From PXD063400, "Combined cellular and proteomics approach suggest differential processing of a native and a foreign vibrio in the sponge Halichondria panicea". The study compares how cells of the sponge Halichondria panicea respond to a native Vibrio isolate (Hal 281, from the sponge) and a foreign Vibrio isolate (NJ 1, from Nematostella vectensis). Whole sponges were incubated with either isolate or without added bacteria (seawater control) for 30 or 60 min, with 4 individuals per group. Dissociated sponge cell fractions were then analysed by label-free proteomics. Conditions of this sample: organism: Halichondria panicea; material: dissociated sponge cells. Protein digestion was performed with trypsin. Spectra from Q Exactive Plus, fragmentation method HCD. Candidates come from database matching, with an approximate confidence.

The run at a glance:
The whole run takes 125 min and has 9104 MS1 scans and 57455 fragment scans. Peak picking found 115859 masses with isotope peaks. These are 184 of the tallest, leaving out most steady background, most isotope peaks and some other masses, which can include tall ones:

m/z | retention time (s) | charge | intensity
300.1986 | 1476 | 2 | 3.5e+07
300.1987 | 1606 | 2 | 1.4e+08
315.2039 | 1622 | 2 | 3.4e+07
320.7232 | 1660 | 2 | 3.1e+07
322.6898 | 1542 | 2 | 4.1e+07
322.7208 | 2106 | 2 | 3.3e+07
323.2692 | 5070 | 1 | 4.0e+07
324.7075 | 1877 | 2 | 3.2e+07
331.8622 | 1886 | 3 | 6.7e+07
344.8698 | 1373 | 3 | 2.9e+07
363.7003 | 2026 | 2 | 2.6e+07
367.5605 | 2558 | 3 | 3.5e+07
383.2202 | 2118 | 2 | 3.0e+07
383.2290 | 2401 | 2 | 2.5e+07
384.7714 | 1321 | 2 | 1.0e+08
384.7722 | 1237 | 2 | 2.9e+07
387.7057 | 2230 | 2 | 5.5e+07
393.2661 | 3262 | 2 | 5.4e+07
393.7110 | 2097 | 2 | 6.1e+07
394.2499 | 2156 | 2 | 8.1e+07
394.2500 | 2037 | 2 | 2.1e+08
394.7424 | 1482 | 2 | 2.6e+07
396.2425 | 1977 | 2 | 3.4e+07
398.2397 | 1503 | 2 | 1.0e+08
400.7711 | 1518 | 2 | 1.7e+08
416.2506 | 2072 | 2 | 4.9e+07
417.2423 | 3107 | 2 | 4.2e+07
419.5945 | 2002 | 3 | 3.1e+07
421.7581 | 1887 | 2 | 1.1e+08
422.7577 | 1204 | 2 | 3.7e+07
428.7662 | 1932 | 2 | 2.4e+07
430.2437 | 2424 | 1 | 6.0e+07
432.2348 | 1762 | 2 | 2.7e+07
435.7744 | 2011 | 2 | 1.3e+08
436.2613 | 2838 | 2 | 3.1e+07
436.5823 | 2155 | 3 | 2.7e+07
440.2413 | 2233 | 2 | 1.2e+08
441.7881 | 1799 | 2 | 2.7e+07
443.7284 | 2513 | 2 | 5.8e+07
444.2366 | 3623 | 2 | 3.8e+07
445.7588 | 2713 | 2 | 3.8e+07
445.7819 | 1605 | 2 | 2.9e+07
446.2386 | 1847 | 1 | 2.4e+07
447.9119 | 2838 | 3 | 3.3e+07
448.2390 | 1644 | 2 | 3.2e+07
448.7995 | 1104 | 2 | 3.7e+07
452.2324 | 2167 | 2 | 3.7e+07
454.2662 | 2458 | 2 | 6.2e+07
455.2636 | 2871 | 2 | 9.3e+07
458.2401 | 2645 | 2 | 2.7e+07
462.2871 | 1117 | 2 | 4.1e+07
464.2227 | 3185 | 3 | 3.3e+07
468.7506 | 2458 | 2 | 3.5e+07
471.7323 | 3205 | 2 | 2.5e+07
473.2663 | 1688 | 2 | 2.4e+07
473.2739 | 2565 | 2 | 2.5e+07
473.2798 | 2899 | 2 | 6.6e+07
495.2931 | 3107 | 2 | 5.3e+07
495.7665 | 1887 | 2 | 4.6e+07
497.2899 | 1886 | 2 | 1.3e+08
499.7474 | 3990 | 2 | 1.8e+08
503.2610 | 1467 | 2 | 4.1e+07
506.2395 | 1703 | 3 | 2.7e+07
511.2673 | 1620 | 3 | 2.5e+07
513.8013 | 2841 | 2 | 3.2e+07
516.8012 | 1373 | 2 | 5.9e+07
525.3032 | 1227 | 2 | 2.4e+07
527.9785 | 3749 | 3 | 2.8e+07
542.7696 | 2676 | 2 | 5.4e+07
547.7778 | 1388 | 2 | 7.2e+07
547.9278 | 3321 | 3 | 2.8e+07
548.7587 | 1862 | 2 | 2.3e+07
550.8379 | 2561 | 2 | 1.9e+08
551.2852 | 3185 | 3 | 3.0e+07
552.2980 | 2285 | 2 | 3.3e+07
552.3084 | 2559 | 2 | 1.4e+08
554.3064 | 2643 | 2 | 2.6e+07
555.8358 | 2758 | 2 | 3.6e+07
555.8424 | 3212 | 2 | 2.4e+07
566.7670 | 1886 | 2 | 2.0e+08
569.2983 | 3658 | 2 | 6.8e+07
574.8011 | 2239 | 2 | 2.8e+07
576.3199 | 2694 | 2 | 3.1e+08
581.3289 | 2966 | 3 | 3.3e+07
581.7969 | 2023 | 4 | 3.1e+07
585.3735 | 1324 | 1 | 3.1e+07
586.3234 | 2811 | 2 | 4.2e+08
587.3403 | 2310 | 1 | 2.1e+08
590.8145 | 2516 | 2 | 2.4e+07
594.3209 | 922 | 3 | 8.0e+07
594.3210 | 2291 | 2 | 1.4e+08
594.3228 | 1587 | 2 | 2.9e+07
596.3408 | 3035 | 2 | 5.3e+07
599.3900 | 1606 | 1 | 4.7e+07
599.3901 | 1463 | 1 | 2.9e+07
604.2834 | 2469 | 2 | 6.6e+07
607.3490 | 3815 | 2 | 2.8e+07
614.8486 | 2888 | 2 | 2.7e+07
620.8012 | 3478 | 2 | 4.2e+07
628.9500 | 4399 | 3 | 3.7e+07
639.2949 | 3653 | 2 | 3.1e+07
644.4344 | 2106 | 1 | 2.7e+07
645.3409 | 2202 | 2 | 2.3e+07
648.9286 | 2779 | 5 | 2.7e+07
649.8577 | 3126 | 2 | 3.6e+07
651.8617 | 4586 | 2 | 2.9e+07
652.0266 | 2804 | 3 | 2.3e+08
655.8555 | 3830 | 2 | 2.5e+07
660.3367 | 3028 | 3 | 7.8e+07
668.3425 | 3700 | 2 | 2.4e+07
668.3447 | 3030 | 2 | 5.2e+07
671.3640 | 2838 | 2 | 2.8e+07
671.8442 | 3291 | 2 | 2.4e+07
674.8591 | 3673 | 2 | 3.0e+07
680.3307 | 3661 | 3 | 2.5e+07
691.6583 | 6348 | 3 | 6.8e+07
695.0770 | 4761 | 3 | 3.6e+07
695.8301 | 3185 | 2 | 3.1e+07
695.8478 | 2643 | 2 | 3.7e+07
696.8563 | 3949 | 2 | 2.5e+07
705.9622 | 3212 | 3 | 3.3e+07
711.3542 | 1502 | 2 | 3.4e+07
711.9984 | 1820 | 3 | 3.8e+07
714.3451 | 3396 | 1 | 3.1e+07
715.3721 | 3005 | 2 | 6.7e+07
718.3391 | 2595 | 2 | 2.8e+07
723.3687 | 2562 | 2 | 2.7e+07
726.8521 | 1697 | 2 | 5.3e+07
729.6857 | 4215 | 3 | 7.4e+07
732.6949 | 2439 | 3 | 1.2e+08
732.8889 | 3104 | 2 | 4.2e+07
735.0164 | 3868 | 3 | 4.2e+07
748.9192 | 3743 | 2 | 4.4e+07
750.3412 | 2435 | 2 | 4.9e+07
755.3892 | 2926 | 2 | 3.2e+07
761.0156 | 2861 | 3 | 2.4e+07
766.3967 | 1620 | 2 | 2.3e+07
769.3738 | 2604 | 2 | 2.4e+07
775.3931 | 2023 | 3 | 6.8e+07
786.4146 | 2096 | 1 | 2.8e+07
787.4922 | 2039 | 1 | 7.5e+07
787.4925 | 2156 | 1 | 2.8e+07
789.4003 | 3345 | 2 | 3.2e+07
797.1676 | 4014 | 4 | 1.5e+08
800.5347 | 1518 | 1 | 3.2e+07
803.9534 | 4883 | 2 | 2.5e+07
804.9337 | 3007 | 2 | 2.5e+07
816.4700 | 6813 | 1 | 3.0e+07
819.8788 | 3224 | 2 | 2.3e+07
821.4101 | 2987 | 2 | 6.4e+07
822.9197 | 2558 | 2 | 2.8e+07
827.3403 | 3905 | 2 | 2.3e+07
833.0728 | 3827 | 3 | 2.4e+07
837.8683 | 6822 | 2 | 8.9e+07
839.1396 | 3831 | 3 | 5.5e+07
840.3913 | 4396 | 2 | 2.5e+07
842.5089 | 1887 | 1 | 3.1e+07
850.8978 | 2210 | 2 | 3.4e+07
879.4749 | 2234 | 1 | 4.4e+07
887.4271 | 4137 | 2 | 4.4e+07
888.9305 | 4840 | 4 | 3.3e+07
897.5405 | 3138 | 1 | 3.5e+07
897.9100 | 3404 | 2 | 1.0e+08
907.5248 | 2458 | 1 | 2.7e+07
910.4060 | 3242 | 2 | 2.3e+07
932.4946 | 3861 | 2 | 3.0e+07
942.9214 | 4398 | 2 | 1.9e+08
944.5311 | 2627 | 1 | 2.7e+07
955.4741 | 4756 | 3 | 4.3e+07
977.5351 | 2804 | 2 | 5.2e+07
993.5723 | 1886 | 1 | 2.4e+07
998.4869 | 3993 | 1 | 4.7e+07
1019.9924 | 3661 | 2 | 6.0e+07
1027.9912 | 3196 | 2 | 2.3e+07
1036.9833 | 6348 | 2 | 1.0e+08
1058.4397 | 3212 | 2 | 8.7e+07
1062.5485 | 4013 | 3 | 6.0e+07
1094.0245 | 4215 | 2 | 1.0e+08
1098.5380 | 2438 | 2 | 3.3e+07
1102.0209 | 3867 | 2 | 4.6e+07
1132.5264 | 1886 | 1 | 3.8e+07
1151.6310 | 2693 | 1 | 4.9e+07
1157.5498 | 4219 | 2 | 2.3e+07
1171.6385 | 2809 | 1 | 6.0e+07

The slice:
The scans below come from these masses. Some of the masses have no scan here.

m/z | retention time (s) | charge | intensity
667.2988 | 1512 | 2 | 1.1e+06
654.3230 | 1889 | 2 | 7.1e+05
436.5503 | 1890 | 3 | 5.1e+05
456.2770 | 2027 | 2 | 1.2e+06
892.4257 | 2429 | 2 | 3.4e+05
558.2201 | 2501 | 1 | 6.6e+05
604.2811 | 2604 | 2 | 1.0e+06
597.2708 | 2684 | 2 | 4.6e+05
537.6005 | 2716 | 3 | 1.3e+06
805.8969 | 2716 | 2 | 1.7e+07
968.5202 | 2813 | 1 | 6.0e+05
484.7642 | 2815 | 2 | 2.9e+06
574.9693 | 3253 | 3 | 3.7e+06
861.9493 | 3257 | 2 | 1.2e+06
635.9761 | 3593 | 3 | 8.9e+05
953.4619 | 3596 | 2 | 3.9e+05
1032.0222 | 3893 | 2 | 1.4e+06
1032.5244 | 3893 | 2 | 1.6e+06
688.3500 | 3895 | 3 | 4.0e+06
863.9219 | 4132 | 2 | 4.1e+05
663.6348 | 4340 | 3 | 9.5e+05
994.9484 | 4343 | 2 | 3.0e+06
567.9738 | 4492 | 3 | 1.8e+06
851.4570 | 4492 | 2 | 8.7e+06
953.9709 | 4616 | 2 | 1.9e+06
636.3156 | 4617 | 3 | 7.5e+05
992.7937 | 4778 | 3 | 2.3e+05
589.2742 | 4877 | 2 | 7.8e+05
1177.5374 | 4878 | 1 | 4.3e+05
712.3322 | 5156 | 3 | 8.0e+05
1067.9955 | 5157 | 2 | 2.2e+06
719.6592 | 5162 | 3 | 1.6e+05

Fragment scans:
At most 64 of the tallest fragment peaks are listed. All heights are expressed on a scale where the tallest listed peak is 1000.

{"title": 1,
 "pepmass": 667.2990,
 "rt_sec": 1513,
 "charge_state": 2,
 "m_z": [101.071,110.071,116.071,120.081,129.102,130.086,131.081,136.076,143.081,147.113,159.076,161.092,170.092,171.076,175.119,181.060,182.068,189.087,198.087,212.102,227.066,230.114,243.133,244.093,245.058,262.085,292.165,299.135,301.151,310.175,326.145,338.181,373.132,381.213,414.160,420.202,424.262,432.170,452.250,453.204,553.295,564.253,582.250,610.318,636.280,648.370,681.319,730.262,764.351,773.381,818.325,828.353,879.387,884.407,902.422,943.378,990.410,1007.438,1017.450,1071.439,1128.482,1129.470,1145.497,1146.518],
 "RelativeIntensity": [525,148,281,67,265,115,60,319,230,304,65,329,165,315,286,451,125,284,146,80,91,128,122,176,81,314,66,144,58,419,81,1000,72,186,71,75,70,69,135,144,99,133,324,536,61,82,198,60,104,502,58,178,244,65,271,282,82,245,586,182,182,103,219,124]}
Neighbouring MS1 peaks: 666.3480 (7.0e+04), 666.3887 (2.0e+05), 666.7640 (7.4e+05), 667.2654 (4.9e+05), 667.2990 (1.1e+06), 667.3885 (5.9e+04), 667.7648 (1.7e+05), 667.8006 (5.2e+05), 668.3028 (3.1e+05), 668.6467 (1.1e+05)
Proposed peptides:
  STQDEYGTAAYK | almost certain
Matched peaks: 1017.45 is y9, 610.32 is y6, 101.07 is immonium Q, 773.38 is y7, 310.18 is y2, 161.09 is a2, 136.08 is immonium Y, 171.08 is b2-18, 147.11 is y1, 189.09 is b2, 902.42 is y8, 129.10 is y1-18, 143.08 is internal-AA, 1145.50 is y10, 381.21 is y3, 1128.48 is y10-17, 244.09 is internal-QD, 299.14 is b3-18, 452.25 is y4, 564.25 is y10-18^2, 230.11 is internal-TQ, 130.09 is y1-17, 553.30 is y5, 212.10 is internal-TQ-18, 373.13 is internal-QDE, 414.16 is b4-18, 432.17 is b4, 292.17 is y2-18, 159.08 is internal-GT, 884.41 is y8-18, 131.08 is internal-GT-28, 301.15 is internal-GTAA

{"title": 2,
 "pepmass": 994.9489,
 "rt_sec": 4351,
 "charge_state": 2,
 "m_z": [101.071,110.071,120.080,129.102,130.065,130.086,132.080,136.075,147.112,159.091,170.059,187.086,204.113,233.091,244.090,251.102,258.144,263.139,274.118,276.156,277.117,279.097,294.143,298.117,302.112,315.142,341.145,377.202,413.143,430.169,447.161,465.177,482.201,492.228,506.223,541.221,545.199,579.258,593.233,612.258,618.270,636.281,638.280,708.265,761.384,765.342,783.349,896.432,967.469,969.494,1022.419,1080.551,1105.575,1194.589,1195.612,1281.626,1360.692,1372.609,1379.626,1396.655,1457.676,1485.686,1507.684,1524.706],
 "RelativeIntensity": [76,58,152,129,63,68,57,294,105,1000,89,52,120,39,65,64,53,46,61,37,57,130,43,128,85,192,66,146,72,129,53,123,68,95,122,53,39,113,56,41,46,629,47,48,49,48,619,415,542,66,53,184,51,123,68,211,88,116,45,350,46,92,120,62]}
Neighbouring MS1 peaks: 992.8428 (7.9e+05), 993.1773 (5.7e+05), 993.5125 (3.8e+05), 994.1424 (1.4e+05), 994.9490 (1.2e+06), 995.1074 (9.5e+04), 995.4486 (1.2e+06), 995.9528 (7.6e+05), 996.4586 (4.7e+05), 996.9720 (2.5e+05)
Proposed peptides:
  YDWQDSNLALFGSDTEK | almost certain
Matched peaks: 159.09 is immonium W, 636.28 is y6, 783.35 is y7, 967.47 is y9, 896.43 is y8, 1396.66 is y13, 136.08 is immonium Y, 1281.63 is y12, 315.14 is internal-WQ, 1080.55 is y10, 120.08 is immonium F, 377.20 is y3, 279.10 is b2, 430.17 is internal-DWQ, 129.10 is y1-18, 1194.59 is y11, 465.18 is b3, 1507.68 is y14-17, 579.26 is y5, 147.11 is y1, 492.23 is y4, 302.11 is internal-DW, 101.07 is immonium Q, 130.09 is y1-17, 244.09 is internal-QD, 251.10 is a2, 1524.71 is y14, 274.12 is internal-DW-28, 593.23 is b4, 258.14 is y2-18, 1022.42 is b8, 447.16 is b3-18, 708.27 is b5, 765.34 is y7-18, 618.27 is y6-18, 1379.63 is y13-17, 545.20 is internal-DWQD, 276.16 is y2

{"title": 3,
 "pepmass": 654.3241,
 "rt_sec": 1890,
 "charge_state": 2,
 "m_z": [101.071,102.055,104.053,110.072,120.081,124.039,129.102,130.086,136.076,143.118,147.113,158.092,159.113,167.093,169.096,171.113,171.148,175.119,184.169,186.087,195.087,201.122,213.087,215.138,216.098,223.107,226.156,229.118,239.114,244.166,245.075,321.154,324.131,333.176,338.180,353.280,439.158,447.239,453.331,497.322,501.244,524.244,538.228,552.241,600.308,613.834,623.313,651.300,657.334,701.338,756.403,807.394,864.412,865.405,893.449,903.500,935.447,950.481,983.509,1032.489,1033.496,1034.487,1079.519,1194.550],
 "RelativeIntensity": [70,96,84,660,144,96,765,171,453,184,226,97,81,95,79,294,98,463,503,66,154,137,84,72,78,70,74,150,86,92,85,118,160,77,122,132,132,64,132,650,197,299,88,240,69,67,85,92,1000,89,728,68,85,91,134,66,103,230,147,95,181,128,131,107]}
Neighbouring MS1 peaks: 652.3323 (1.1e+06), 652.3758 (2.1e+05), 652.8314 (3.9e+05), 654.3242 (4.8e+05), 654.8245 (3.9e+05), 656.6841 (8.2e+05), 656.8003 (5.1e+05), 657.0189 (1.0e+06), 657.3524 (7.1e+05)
Proposed peptides:
  IDEGHVGVYYR | almost certain
Matched peaks: 657.33 is y5, 756.40 is y6, 110.07 is immonium H, 175.12 is y1, 136.08 is immonium Y, 524.24 is a5, 552.24 is b5, 950.48 is y8, 501.24 is y3, 324.13 is internal-EGH, 195.09 is internal-GH, 229.12 is b2, 201.12 is a2, 893.45 is y7, 439.16 is internal-DEGH, 1079.52 is y9, 338.18 is y2, 321.15 is y2-17, 1194.55 is y10, 158.09 is y1-17, 102.06 is immonium E, 167.09 is internal-GH-28, 651.30 is b6, 623.31 is a6, 245.08 is internal-DE, 600.31 is y4, 807.39 is b8, 447.24 is y7^2

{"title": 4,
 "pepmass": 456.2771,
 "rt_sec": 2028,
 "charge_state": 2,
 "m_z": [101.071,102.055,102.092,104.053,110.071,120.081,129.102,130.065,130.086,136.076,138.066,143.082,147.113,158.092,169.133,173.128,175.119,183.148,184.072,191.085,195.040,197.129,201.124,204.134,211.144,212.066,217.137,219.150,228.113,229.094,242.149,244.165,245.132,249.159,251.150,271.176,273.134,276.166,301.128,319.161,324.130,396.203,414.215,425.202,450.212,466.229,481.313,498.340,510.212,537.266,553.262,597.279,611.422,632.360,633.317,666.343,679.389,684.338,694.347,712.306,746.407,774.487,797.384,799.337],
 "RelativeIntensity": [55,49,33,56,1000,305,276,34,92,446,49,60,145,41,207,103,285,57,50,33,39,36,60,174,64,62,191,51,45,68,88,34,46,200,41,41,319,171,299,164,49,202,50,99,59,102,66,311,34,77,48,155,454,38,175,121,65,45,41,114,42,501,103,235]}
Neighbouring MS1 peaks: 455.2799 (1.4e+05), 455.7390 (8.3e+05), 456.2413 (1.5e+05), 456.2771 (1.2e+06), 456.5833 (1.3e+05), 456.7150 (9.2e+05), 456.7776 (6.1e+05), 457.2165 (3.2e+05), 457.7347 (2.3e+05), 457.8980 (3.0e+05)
Proposed peptides:
  HYLPIIR | less likely
  HYIPIIR | less likely
The I/L forms fit the peaks equally well.
Matched peaks for the leading candidate: 110.07 is immonium H, 774.49 is y6, 611.42 is y5, 136.08 is immonium Y, 273.13 is a2, 498.34 is y4, 301.13 is b2, 175.12 is y1, 396.20 is b3-18, 481.31 is y4-17, 211.14 is internal-LP, 183.15 is internal-LP-28, 414.22 is b3, 271.18 is y2-17, 158.09 is y1-17

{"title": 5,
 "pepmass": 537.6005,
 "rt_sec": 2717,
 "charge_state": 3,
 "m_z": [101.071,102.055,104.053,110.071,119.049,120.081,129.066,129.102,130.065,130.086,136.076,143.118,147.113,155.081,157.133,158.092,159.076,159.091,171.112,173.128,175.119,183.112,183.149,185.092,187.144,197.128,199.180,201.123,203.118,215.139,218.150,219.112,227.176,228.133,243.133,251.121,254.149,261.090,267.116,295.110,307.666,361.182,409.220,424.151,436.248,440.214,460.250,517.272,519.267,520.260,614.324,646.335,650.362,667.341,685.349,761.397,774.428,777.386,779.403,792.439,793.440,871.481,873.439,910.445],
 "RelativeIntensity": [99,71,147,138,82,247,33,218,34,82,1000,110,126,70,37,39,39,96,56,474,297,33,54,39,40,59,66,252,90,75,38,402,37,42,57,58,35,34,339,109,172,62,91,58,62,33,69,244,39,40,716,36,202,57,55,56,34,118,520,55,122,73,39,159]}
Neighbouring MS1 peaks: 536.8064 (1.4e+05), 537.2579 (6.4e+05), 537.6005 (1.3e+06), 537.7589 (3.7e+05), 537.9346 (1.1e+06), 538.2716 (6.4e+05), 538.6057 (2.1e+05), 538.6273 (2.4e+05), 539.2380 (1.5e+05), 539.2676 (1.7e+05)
Proposed peptides:
  TVLSGGSTM[Oxidation]FPGVADR | highly likely
Matched peaks: 614.32 is y6, 173.13 is a2, 175.12 is y1, 201.12 is b2, 120.08 is immonium F, 517.27 is y5, 307.67 is y6^2, 104.05 is immonium M, 460.25 is y4, 361.18 is y3, 761.40 is y7, 685.35 is b8-18, 228.13 is internal-GVA, 158.09 is y1-17, 254.15 is internal-PGV, 183.11 is b2-18, 440.21 is internal-PGVAD

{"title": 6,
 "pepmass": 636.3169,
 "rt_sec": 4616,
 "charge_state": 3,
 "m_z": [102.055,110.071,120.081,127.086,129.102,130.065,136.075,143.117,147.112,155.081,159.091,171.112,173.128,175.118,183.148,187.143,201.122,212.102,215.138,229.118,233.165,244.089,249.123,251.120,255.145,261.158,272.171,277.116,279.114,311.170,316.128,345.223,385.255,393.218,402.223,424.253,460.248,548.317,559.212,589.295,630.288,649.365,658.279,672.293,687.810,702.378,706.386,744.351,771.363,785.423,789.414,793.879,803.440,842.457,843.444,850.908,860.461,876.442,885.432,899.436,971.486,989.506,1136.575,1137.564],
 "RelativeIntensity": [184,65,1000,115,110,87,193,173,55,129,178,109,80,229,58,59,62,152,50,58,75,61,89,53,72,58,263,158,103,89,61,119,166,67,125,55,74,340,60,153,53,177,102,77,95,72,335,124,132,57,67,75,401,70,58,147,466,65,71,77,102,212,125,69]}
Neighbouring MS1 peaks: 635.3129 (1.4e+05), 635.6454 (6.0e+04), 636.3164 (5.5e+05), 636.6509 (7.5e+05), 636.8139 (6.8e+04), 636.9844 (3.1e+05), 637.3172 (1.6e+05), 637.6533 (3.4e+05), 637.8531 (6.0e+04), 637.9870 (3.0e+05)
Proposed peptides:
  VAGDEWLFEGPGTYIPR | almost certain
Matched peaks: 120.08 is immonium F, 860.46 is y8, 803.44 is y7, 548.32 is y4, 706.39 is y6, 272.17 is y2, 175.12 is y1, 989.51 is y9, 136.08 is immonium Y, 102.06 is immonium E, 159.09 is immonium W, 649.37 is y5, 143.12 is a2, 385.26 is y3, 277.12 is internal-FE, 212.10 is internal-GPG, 771.36 is b7, 155.08 is internal-GP, 402.22 is y7^2, 1136.58 is y10, 127.09 is internal-GP-28, 171.11 is b2, 658.28 is b6, 971.49 is y9-18, 249.12 is internal-FE-28, 233.17 is internal-LF-28, 255.15 is y2-17, 842.46 is y8-18, 393.22 is y7-18^2, 316.13 is internal-EW, 261.16 is internal-LF, 785.42 is y7-18, 630.29 is a6

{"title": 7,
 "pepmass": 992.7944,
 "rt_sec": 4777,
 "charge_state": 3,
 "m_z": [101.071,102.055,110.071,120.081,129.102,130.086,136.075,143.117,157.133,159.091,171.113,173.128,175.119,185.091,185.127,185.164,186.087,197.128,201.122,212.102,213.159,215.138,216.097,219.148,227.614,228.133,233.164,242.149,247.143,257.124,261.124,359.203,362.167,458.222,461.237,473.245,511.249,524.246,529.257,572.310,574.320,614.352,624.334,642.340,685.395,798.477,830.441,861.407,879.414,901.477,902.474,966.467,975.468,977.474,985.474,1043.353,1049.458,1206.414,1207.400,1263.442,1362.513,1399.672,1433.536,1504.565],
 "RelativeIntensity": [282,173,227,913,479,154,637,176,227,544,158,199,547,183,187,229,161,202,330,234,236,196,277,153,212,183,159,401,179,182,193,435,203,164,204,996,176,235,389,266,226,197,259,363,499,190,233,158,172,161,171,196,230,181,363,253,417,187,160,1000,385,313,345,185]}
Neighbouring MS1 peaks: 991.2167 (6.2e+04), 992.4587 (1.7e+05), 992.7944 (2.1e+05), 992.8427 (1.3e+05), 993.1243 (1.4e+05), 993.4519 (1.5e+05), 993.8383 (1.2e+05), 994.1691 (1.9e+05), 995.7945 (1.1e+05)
Proposed peptides:
  TGAGGPENFQVGTMPQAQM[Oxidation]QITSGQMHR selected as M+1 | less likely
  TGAGGPENFQVGTM[Oxidation]PQAQMQITSGQMHR selected as M+1 | less likely
  TGAGGPENFQVGTMPQAQMQITSGQM[Oxidation]HR selected as M+1 | less likely
The doubt is over which residue is modified.
Matched peaks for the leading candidate: 120.08 is immonium F, 175.12 is y1, 529.26 is y9^2, 101.07 is immonium Q, 212.10 is b3-18, 110.07 is immonium H, 102.06 is immonium E

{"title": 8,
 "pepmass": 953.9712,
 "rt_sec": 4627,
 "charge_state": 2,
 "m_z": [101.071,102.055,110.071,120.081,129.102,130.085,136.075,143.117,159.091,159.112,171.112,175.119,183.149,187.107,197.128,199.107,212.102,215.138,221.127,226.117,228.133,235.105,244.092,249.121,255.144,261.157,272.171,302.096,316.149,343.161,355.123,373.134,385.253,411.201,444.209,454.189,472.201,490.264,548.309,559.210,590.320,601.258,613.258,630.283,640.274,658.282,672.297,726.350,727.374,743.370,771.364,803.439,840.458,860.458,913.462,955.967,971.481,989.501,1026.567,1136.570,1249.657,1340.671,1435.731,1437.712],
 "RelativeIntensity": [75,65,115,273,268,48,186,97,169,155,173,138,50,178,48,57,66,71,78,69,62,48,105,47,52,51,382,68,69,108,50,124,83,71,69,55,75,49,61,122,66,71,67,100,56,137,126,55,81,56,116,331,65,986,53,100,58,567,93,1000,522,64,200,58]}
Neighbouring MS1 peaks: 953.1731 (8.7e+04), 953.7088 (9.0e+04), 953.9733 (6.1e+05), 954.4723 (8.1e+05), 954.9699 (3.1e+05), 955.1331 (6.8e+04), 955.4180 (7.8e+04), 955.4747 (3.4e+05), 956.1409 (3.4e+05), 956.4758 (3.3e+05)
Same neutral mass as scan 6, in a different charge state and at about the same time. Recurring here: that scan's b7, y1, y2, y3, y7, y8, y9 and y10.
Proposed peptides:
  VAGDEWLFEGPGTYIPR | almost certain
Matched peaks: 1136.57 is y10, 860.46 is y8, 989.50 is y9, 1249.66 is y11, 272.17 is y2, 803.44 is y7, 120.08 is immonium F, 1435.73 is y12, 136.08 is immonium Y, 171.11 is b2, 159.09 is immonium W, 175.12 is y1, 658.28 is b6, 373.13 is internal-AGDE, 771.36 is b7, 343.16 is b4, 244.09 is internal-AGD, 630.28 is a6, 143.12 is a2, 385.25 is y3, 472.20 is b5, 444.21 is a5, 302.10 is internal-GDE, 212.10 is internal-GPG, 102.06 is immonium E, 228.13 is b3, 640.27 is b6-18, 743.37 is a7, 454.19 is b5-18, 255.14 is y2-17, 261.16 is internal-LF

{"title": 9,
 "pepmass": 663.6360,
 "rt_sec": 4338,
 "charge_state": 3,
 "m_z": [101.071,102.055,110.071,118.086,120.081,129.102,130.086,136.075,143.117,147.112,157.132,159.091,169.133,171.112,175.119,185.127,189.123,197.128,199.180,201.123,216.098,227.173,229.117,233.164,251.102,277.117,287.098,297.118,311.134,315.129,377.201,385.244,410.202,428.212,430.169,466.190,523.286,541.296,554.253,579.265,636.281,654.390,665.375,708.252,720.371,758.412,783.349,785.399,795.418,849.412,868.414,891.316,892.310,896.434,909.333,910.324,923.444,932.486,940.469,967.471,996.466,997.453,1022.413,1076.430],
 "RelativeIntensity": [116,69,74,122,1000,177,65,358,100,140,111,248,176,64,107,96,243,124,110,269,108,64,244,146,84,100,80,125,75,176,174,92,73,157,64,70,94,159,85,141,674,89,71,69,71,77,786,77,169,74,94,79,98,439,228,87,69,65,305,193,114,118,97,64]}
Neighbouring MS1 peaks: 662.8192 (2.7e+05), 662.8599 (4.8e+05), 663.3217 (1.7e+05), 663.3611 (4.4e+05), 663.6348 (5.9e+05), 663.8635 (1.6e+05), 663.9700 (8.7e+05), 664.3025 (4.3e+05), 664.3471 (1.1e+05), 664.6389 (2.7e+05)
The same neutral mass as scan 2, at another charge and at about the same time. Shared peaks include scan 2's b8, y1, y3, y5, y6, y7, y8 and y9.
Proposed peptides:
  YDWQDSNLALFGSDTEK | almost certain
Matched peaks: 120.08 is immonium F, 783.35 is y7, 636.28 is y6, 896.43 is y8, 136.08 is immonium Y, 159.09 is immonium W, 909.33 is b7, 967.47 is y9, 129.10 is y1-18, 377.20 is y3, 579.27 is y5, 147.11 is y1, 101.07 is immonium Q, 157.13 is internal-LA-28, 892.31 is b7-17, 1022.41 is b8, 185.13 is internal-LA, 251.10 is a2, 891.32 is b7-18, 708.25 is b5, 102.06 is immonium E, 130.09 is y1-17, 1076.43 is b9-17, 430.17 is internal-DWQ

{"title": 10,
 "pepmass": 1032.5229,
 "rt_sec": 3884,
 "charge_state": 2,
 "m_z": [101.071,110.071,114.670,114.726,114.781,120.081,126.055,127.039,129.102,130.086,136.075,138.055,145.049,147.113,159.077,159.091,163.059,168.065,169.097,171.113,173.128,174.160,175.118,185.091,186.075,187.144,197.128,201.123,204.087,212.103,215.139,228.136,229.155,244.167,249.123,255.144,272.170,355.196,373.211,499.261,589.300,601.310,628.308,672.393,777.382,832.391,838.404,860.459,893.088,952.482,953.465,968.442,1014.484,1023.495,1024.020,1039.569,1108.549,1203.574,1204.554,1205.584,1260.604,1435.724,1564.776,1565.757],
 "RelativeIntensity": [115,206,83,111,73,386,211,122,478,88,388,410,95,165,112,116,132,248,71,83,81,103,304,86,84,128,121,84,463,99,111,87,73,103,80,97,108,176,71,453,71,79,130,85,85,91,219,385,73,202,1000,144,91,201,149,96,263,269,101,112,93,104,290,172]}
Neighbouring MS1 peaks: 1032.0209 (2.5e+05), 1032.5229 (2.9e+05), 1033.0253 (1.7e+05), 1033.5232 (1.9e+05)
Proposed peptides:
  RVAGDEWLFEGPGTYIPR selected as M+1 | highly likely
Matched peaks: 499.26 is b5, 136.08 is immonium Y, 120.08 is immonium F, 860.46 is y8, 175.12 is y1, 1564.78 is y13, 1203.57 is b10, 1023.50 is parent-17^2, 628.31 is b6, 159.09 is immonium W, 272.17 is y2, 1435.72 is y12, 212.10 is internal-GPG, 255.14 is y2-17, 1260.60 is b11, 228.14 is internal-VAG

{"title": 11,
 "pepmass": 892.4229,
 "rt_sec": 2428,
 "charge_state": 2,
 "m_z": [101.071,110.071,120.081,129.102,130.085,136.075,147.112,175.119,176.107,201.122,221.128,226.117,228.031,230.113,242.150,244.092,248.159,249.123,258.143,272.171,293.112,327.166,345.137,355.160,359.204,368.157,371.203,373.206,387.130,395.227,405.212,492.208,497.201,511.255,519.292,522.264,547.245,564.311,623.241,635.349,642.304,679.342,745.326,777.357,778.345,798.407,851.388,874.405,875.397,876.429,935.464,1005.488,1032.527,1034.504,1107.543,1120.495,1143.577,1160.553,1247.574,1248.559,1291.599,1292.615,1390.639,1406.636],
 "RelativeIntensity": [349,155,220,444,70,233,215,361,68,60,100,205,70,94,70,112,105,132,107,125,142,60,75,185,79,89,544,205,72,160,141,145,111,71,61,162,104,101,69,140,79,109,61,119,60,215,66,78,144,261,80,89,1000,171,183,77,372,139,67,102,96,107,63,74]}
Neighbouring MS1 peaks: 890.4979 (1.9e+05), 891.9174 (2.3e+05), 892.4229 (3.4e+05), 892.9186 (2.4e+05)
Proposed peptides:
  FTQDMQPHYIYSPR selected as M+1 | almost certain
Matched peaks: 1032.53 is y8, 1143.58 is y9-17, 175.12 is y1, 101.07 is immonium Q, 136.08 is immonium Y, 120.08 is immonium F, 798.41 is y6, 522.26 is y4, 110.07 is immonium H, 492.21 is b4, 635.35 is y5, 249.12 is b2, 272.17 is y2, 221.13 is a2, 935.46 is y7, 359.20 is y3, 345.14 is internal-TQD, 1406.64 is y11, 623.24 is b5

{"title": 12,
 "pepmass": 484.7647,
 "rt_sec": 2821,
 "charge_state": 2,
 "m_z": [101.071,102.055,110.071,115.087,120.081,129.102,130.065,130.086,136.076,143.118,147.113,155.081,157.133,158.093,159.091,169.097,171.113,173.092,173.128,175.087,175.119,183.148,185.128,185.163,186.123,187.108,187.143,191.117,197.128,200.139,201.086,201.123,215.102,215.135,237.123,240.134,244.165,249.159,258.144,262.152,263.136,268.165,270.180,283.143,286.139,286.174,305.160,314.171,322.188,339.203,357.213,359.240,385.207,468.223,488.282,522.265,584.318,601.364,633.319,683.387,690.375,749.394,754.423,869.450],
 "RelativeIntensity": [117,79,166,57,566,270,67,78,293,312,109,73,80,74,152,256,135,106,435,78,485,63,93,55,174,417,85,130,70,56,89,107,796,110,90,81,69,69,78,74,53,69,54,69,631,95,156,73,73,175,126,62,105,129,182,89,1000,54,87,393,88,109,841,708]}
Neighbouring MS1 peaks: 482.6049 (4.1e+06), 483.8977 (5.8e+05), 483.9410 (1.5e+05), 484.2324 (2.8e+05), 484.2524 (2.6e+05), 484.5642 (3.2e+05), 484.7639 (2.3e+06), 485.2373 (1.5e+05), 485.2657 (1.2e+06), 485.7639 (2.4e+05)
Proposed peptides:
  VDAVVYFR | almost certain
Matched peaks: 584.32 is y4, 754.42 is y6, 215.10 is b2, 869.45 is y7, 286.14 is b3, 120.08 is immonium F, 175.12 is y1, 187.11 is a2, 683.39 is y5, 143.12 is internal-AV-28, 136.08 is immonium Y, 305.16 is y2-17, 171.11 is internal-AV, 468.22 is y3-17, 357.21 is a4, 385.21 is b4, 258.14 is a3, 158.09 is y1-17, 322.19 is y2, 270.18 is internal-AVV, 263.14 is internal-VY

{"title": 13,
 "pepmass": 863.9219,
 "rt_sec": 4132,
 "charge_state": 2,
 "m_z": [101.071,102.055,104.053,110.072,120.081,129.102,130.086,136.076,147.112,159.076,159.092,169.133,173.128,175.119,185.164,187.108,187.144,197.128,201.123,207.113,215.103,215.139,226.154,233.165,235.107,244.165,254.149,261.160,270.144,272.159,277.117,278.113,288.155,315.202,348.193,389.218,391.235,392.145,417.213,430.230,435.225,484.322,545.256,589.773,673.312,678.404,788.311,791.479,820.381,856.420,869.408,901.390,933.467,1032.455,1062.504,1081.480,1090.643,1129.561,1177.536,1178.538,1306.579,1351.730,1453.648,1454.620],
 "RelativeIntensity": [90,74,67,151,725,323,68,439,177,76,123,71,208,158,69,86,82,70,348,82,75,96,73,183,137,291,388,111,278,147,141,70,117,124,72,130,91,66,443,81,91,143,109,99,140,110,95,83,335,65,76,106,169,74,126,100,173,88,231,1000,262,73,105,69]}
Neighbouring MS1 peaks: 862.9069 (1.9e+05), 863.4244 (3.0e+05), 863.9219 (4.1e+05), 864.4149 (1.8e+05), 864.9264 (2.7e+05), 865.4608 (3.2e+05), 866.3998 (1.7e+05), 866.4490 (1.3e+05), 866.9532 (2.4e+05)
Proposed peptides:
  SISFIPPDGEFELM[Oxidation]K selected as M+1 | highly likely
Matched peaks: 1178.54 is y10, 120.08 is immonium F, 417.21 is b4-18, 201.12 is b2, 129.10 is y1-18, 270.14 is b3-18, 173.13 is a2, 147.11 is y1, 389.22 is y3-18, 288.16 is b3, 1081.48 is y9, 589.77 is y10^2, 435.23 is b4, 869.41 is y7, 102.06 is immonium E, 348.19 is internal-ISF, 130.09 is y1-17, 104.05 is immonium M

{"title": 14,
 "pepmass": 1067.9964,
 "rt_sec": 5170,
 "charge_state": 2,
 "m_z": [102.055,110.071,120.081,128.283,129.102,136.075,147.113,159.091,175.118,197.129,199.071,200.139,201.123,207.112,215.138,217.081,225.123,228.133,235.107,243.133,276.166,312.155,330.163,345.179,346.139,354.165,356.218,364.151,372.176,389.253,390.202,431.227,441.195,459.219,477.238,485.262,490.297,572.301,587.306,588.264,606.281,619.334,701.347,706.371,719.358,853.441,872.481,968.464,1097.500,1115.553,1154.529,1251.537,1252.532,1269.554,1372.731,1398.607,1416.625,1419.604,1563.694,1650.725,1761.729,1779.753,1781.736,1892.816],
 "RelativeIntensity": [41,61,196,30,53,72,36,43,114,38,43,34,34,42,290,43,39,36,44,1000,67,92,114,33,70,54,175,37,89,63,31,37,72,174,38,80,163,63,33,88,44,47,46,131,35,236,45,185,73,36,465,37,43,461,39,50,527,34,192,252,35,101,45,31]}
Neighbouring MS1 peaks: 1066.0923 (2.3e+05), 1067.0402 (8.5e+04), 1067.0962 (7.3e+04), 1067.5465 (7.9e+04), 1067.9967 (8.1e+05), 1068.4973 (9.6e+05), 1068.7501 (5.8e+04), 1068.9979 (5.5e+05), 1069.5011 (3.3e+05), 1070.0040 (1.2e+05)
Proposed peptides:
  IEIESFFDGEDFSETLTR | almost certain
Matched peaks: 243.13 is b2, 1416.63 is y12, 1154.53 is y10, 1269.55 is y11, 215.14 is a2, 1650.73 is y14, 853.44 is y7, 120.08 is immonium F, 1563.69 is y13, 968.46 is y8, 356.22 is b3, 490.30 is y4, 706.37 is y6, 330.16 is internal-IES, 175.12 is y1, 1779.75 is y15, 312.16 is internal-IES-18, 372.18 is internal-EIE, 485.26 is b4, 1097.50 is y9, 346.14 is internal-ESF-18, 276.17 is y2, 389.25 is y3, 354.17 is internal-EIE-18, 1398.61 is y12-18, 619.33 is y5, 701.35 is b6-18, 235.11 is internal-SF, 1252.53 is y11-17, 199.07 is internal-ES-18, 217.08 is internal-ES, 207.11 is internal-SF-28, 102.06 is immonium E, 225.12 is b2-18, 1251.54 is y11-18, 364.15 is internal-ESF, 719.36 is b6

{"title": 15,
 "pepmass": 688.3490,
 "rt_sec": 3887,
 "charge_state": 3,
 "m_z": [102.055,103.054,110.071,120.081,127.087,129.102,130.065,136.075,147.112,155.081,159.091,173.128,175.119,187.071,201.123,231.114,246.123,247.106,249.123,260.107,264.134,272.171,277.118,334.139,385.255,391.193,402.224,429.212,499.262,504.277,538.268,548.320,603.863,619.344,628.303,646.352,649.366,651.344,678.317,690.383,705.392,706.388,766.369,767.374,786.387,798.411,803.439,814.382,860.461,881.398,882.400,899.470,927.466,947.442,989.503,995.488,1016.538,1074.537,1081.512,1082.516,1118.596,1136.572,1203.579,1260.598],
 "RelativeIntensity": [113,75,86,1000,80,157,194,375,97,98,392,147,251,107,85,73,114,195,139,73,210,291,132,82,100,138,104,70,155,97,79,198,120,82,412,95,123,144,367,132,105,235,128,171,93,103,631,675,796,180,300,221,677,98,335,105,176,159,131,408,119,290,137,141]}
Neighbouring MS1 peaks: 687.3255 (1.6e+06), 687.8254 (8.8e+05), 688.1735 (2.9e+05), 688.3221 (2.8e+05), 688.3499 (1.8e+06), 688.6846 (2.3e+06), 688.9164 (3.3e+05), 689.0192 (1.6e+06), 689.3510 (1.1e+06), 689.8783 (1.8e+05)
Relative to scan 6, this peptide measures about 156.10 Da heavier. The peaks in common include that scan's y4, y5, y6, y7, y7^2, y8, y9 and y10. Shifted by that mass: scan 6's b6 to 814.38 (b7 here), b7 to 927.47 (b8 here).
Proposed peptides:
  RVAGDEWLFEGPGTYIPR | almost certain
Matched peaks: 120.08 is b2-17^2, 860.46 is y8, 927.47 is b8, 814.38 is b7, 803.44 is y7, 628.30 is b6, 159.09 is immonium W, 136.08 is immonium Y, 989.50 is y9, 272.17 is y2, 1136.57 is y10, 175.12 is y1, 706.39 is y6, 899.47 is a8, 548.32 is y4, 1074.54 is b9, 499.26 is b5, 1260.60 is b11, 249.12 is internal-FE-28, 1203.58 is b10, 277.12 is internal-FE, 649.37 is y5, 102.06 is immonium E, 187.07 is internal-EG, 402.22 is y7^2, 385.26 is y3, 155.08 is internal-GP, 786.39 is a7, 334.14 is internal-FEG, 127.09 is internal-GP-28, 429.21 is internal-EWL

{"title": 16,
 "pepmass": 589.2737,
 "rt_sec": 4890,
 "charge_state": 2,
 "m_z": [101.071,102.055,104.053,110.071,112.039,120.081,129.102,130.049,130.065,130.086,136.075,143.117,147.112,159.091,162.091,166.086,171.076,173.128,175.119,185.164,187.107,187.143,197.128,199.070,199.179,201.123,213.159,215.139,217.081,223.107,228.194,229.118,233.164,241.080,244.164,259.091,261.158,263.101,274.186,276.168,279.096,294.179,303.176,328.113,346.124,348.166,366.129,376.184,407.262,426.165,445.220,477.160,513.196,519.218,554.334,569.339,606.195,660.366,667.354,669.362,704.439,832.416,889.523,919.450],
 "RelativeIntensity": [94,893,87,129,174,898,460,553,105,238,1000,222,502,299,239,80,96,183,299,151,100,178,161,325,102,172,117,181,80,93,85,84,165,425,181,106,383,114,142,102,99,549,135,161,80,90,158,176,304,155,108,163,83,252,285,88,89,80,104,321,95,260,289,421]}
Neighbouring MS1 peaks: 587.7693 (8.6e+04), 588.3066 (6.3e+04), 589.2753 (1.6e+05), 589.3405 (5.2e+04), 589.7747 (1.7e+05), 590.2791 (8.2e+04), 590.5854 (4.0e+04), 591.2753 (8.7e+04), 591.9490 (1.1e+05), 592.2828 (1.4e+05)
Proposed peptides:
  [Acetyl]-SESYDFLFK | almost certain
Matched peaks: 136.08 is immonium Y, 120.08 is immonium F, 102.06 is a1, 130.05 is b1, 294.18 is y2, 147.11 is y1, 129.10 is y1-18, 241.08 is b2-18, 919.45 is y7, 261.16 is internal-FL, 199.07 is internal-ES-18, 669.36 is y5, 407.26 is y3, 554.33 is y4, 832.42 is y6, 130.09 is y1-17, 376.18 is internal-DFL, 233.16 is internal-FL-28, 328.11 is b3-18, 366.13 is internal-SYD, 426.17 is internal-YDF, 263.10 is internal-DF, 259.09 is b2, 276.17 is y2-18, 279.10 is internal-YD, 606.20 is b5-18, 513.20 is internal-SYDF, 346.12 is b3, 217.08 is internal-ES

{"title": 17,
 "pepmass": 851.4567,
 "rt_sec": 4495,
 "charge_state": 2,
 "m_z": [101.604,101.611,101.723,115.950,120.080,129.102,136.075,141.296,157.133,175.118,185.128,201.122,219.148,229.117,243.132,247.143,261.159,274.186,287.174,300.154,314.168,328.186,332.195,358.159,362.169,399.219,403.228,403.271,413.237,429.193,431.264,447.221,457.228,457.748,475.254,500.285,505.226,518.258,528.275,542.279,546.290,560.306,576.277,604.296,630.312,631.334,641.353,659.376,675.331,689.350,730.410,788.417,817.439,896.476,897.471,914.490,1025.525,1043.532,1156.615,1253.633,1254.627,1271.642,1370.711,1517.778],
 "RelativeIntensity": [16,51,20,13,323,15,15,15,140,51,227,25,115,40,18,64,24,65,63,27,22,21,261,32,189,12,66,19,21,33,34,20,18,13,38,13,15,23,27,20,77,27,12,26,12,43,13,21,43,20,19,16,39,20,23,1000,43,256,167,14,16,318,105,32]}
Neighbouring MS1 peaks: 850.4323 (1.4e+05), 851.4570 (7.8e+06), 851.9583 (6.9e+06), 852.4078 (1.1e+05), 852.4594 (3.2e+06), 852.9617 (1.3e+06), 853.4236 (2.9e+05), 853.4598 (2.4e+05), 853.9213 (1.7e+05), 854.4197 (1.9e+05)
Proposed peptides:
  AVFIDLEPTVVDEVR | almost certain
Matched peaks: 914.49 is y8, 120.08 is immonium F, 1271.64 is y11, 1043.53 is y9, 1156.62 is y10, 219.15 is internal-VF-28, 546.29 is b5, 403.23 is y3, 274.19 is y2, 247.14 is internal-VF, 175.12 is y1, 1025.53 is y9-18, 229.12 is internal-ID, 817.44 is y7, 475.25 is internal-VFID, 431.26 is b4, 358.16 is internal-DLE, 528.28 is b5-18, 201.12 is internal-TV, 261.16 is internal-FI, 897.47 is y8-17, 518.26 is y4, 314.17 is internal-VVD, 659.38 is b6, 896.48 is y8-18, 403.27 is a4, 243.13 is internal-LE, 788.42 is b7, 1254.63 is y11-17, 1253.63 is y11-18, 457.75 is y8^2

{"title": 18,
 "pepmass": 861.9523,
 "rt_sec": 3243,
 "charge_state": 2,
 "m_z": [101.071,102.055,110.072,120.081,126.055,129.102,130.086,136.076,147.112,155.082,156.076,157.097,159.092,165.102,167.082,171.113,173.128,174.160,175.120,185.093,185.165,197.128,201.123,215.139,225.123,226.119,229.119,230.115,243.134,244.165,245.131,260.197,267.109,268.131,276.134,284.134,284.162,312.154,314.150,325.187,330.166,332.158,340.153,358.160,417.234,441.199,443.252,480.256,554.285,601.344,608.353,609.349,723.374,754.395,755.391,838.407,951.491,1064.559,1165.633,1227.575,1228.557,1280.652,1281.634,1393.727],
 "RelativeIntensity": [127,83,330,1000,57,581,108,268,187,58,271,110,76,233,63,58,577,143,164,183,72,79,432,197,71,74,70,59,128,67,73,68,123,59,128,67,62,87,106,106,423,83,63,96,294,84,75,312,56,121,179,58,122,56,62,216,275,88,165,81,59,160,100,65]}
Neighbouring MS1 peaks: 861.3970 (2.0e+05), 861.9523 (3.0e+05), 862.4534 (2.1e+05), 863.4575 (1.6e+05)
Proposed peptides:
  TVELDTLLDDKPVQH | almost certain
Matched peaks: 173.13 is a2, 201.12 is b2, 330.17 is b3, 110.07 is immonium H, 480.26 is y4, 951.49 is y8, 156.08 is y1, 838.41 is y7, 608.35 is y5, 1165.63 is y10, 1280.65 is y11, 101.07 is immonium Q, 267.11 is y2-17, 723.37 is y6, 325.19 is internal-PVQ, 358.16 is internal-ELD, 1064.56 is y9, 312.15 is b3-18, 102.06 is immonium E, 443.25 is b4, 284.13 is y2, 1393.73 is y12, 340.15 is internal-ELD-18, 754.40 is b7-18

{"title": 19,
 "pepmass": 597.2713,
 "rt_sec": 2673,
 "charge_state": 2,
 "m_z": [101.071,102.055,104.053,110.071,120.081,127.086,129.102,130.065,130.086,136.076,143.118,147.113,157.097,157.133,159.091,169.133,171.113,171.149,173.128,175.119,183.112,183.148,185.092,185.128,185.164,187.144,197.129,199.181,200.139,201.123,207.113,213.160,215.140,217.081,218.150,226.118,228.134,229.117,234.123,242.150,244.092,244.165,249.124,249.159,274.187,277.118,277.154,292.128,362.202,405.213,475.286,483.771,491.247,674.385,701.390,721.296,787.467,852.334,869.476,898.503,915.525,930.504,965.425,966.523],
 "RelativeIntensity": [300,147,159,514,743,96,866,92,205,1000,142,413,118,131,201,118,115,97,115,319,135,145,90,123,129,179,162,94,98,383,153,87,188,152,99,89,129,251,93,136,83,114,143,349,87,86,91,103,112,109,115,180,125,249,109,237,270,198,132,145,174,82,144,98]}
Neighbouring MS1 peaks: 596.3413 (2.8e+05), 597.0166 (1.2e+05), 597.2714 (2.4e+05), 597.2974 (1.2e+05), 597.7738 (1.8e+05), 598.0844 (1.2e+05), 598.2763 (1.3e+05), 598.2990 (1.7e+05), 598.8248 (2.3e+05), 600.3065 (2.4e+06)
Proposed peptides:
  LDLMDDGTDAK | almost certain
Matched peaks: 129.10 is y1-18, 147.11 is y1, 201.12 is a2, 229.12 is b2, 721.30 is y7, 130.09 is y1-17, 852.33 is y8, 104.05 is immonium M, 965.43 is y9, 491.25 is y5, 218.15 is y2, 200.14 is y2-18

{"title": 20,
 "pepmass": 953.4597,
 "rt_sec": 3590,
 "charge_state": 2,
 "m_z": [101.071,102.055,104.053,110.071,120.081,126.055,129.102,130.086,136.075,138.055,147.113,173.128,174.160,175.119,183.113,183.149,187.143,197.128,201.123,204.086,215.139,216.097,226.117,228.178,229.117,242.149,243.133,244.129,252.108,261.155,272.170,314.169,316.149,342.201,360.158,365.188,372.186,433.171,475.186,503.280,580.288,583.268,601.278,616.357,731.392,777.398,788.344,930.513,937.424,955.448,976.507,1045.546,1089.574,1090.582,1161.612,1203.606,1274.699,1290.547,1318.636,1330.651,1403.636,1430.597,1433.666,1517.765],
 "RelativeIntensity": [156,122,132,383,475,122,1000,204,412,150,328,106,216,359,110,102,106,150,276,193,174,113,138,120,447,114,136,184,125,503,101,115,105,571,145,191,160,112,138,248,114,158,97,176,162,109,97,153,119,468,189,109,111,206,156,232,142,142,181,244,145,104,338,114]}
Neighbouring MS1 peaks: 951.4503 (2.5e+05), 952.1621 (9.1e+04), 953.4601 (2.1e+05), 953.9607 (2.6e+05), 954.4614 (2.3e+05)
Against scan 19, this peptide measures about 712.38 Da heavier. The peaks in common include scan 19's b2 and y1. Moved by the same mass: that scan's y2 to 930.51 (y8 here), y5 to 1203.61 (y11 here), y7 to 1433.67 (y13 here).
Proposed peptides:
  LDLMDDGTDAKDILENK | almost certain
Matched peaks: 129.10 is y1-18, 342.20 is b3, 261.16 is y2, 229.12 is b2, 1433.67 is y13, 147.11 is y1, 201.12 is a2, 503.28 is y4, 1203.61 is y11, 130.09 is y1-17, 244.13 is y2-17, 1318.64 is y12, 616.36 is y5, 731.39 is y6, 372.19 is y3-18, 930.51 is y8, 360.16 is internal-DLM, 1403.64 is b13, 1290.55 is b12, 475.19 is internal-DLMD, 104.05 is immonium M, 102.06 is immonium E, 1045.55 is y9

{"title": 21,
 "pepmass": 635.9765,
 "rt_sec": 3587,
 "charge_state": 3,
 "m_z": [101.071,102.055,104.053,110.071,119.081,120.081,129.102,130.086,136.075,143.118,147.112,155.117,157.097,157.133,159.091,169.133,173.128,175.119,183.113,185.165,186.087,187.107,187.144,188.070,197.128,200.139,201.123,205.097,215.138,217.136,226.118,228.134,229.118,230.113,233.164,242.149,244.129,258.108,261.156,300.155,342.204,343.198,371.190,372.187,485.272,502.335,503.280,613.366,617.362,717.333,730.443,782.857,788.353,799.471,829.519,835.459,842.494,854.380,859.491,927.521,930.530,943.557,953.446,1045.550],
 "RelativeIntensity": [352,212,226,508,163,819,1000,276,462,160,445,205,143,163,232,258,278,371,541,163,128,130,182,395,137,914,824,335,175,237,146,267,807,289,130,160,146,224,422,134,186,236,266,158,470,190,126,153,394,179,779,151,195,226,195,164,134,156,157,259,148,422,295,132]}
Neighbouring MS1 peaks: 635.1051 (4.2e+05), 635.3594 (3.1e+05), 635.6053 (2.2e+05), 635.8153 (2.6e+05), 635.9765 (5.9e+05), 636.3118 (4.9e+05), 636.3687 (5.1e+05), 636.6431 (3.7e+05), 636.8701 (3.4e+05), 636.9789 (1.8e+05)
The same neutral mass as scan 20, in a different charge state and at about the same time. Shared peaks include scan 20's b2, b3, y1, y2, y4, y8 and y9.
Proposed peptides:
  LDLMDDGTDAKDILENK | almost certain
Matched peaks: 129.10 is y1-18, 201.12 is a2, 229.12 is b2, 485.27 is y4-18, 147.11 is y1, 261.16 is y2, 130.09 is y1-17, 104.05 is immonium M, 102.06 is immonium E, 342.20 is b3, 717.33 is y13^2, 372.19 is y3-18, 859.49 is y7, 782.86 is y14^2, 930.53 is y8, 244.13 is y2-17, 1045.55 is y9, 503.28 is y4

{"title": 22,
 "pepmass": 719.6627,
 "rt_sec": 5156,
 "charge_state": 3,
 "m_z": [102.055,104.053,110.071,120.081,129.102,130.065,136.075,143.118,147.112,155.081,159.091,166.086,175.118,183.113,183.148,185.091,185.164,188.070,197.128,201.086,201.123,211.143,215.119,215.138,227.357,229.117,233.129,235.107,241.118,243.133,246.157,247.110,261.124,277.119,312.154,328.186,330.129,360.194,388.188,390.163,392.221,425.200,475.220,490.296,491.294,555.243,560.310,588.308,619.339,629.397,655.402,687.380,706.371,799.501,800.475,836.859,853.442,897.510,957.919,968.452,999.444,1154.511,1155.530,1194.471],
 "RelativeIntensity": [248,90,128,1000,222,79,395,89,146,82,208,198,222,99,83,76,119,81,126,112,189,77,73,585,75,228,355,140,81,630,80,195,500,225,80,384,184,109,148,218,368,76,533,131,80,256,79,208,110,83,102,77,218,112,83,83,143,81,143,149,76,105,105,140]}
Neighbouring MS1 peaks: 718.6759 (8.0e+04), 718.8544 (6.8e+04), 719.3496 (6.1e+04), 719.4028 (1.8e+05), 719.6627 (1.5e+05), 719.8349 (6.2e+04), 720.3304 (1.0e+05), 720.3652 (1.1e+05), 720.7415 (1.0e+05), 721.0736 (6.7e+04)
Compared with scan 14, the neutral mass is about 21.99 Da heavier. Recurring here: scan 14's b2, y1, y4, y5, y6 and y7.
Proposed peptides:
  IEIESFFDGEDFSETLTR and a sodium ion in place of a proton (+21.982 Da), position not fixed by the fragments | highly likely
Matched peaks: 120.08 is immonium F, 243.13 is b2, 215.14 is a2, 102.06 is immonium E, 175.12 is y1, 706.37 is y6, 957.92 is y16^2, 853.44 is y7, 490.30 is y4, 619.34 is y5, 836.86 is y14^2

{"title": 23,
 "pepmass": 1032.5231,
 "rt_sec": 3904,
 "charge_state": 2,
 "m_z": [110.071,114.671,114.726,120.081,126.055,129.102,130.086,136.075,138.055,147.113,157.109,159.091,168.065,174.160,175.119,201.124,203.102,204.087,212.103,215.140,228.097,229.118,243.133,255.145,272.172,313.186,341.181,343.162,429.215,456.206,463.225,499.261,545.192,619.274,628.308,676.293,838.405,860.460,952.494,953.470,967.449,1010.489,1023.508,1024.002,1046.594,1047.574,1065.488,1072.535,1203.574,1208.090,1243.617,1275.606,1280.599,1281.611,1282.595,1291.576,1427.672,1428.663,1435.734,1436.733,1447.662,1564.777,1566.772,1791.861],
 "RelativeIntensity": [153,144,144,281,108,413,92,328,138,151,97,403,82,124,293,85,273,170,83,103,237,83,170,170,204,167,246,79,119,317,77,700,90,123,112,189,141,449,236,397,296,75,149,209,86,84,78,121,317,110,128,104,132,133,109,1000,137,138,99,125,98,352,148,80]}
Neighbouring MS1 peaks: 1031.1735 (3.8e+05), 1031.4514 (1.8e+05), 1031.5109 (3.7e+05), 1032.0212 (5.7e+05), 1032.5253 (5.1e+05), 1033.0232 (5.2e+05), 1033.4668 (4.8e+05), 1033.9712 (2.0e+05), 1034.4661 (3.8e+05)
Proposed peptides:
  RVAGDEWLFEGPGTYIPR selected as M+1 | highly likely
Matched peaks: 499.26 is b5, 860.46 is y8, 159.09 is immonium W, 1564.78 is y13, 136.08 is immonium Y, 1203.57 is b10, 175.12 is y1, 120.08 is immonium F, 1024.00 is parent-17^2 M+1, 272.17 is y2, 255.15 is y2-17, 1023.51 is parent-17^2, 1436.73 is y12 M+1, 429.22 is internal-EWL, 628.31 is b6, 1435.73 is y12, 157.11 is y1-18, 212.10 is internal-GPG, 1791.86 is b16, 343.16 is internal-VAGD

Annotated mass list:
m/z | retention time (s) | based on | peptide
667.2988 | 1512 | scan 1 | STQDEYGTAAYK
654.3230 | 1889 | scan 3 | IDEGHVGVYYR
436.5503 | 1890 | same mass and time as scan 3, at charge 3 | IDEGHVGVYYR
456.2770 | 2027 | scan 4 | HYLPIIR (only a guess)
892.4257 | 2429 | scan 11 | FTQDMQPHYIYSPR selected as M+1
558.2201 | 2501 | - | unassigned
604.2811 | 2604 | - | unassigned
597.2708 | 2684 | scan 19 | LDLMDDGTDAK
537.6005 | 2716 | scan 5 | TVLSGGSTM[Oxidation]FPGVADR
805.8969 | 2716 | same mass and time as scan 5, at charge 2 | TVLSGGSTM[Oxidation]FPGVADR
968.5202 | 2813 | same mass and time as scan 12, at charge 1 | VDAVVYFR
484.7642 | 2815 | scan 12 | VDAVVYFR
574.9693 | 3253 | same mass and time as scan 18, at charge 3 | TVELDTLLDDKPVQH
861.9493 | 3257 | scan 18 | TVELDTLLDDKPVQH
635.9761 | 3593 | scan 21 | LDLMDDGTDAKDILENK
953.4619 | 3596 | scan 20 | LDLMDDGTDAKDILENK
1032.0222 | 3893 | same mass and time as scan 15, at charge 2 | RVAGDEWLFEGPGTYIPR
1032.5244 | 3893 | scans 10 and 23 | RVAGDEWLFEGPGTYIPR selected as M+1
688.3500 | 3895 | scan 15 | RVAGDEWLFEGPGTYIPR
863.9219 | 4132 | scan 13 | SISFIPPDGEFELM[Oxidation]K selected as M+1
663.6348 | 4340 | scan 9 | YDWQDSNLALFGSDTEK
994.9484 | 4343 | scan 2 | YDWQDSNLALFGSDTEK
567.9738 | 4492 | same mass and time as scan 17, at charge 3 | AVFIDLEPTVVDEVR
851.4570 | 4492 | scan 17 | AVFIDLEPTVVDEVR
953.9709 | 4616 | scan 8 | VAGDEWLFEGPGTYIPR
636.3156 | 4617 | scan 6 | VAGDEWLFEGPGTYIPR
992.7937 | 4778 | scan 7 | TGAGGPENFQVGTMPQAQM[Oxidation]QITSGQMHR selected as M+1 (only a guess)
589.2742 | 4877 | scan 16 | [Acetyl]-SESYDFLFK
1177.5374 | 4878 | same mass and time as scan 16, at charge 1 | [Acetyl]-SESYDFLFK
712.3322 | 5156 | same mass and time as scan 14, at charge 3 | IEIESFFDGEDFSETLTR
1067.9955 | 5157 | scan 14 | IEIESFFDGEDFSETLTR
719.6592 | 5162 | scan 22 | IEIESFFDGEDFSETLTR and a sodium ion in place of a proton (+21.982 Da), position not fixed by the fragments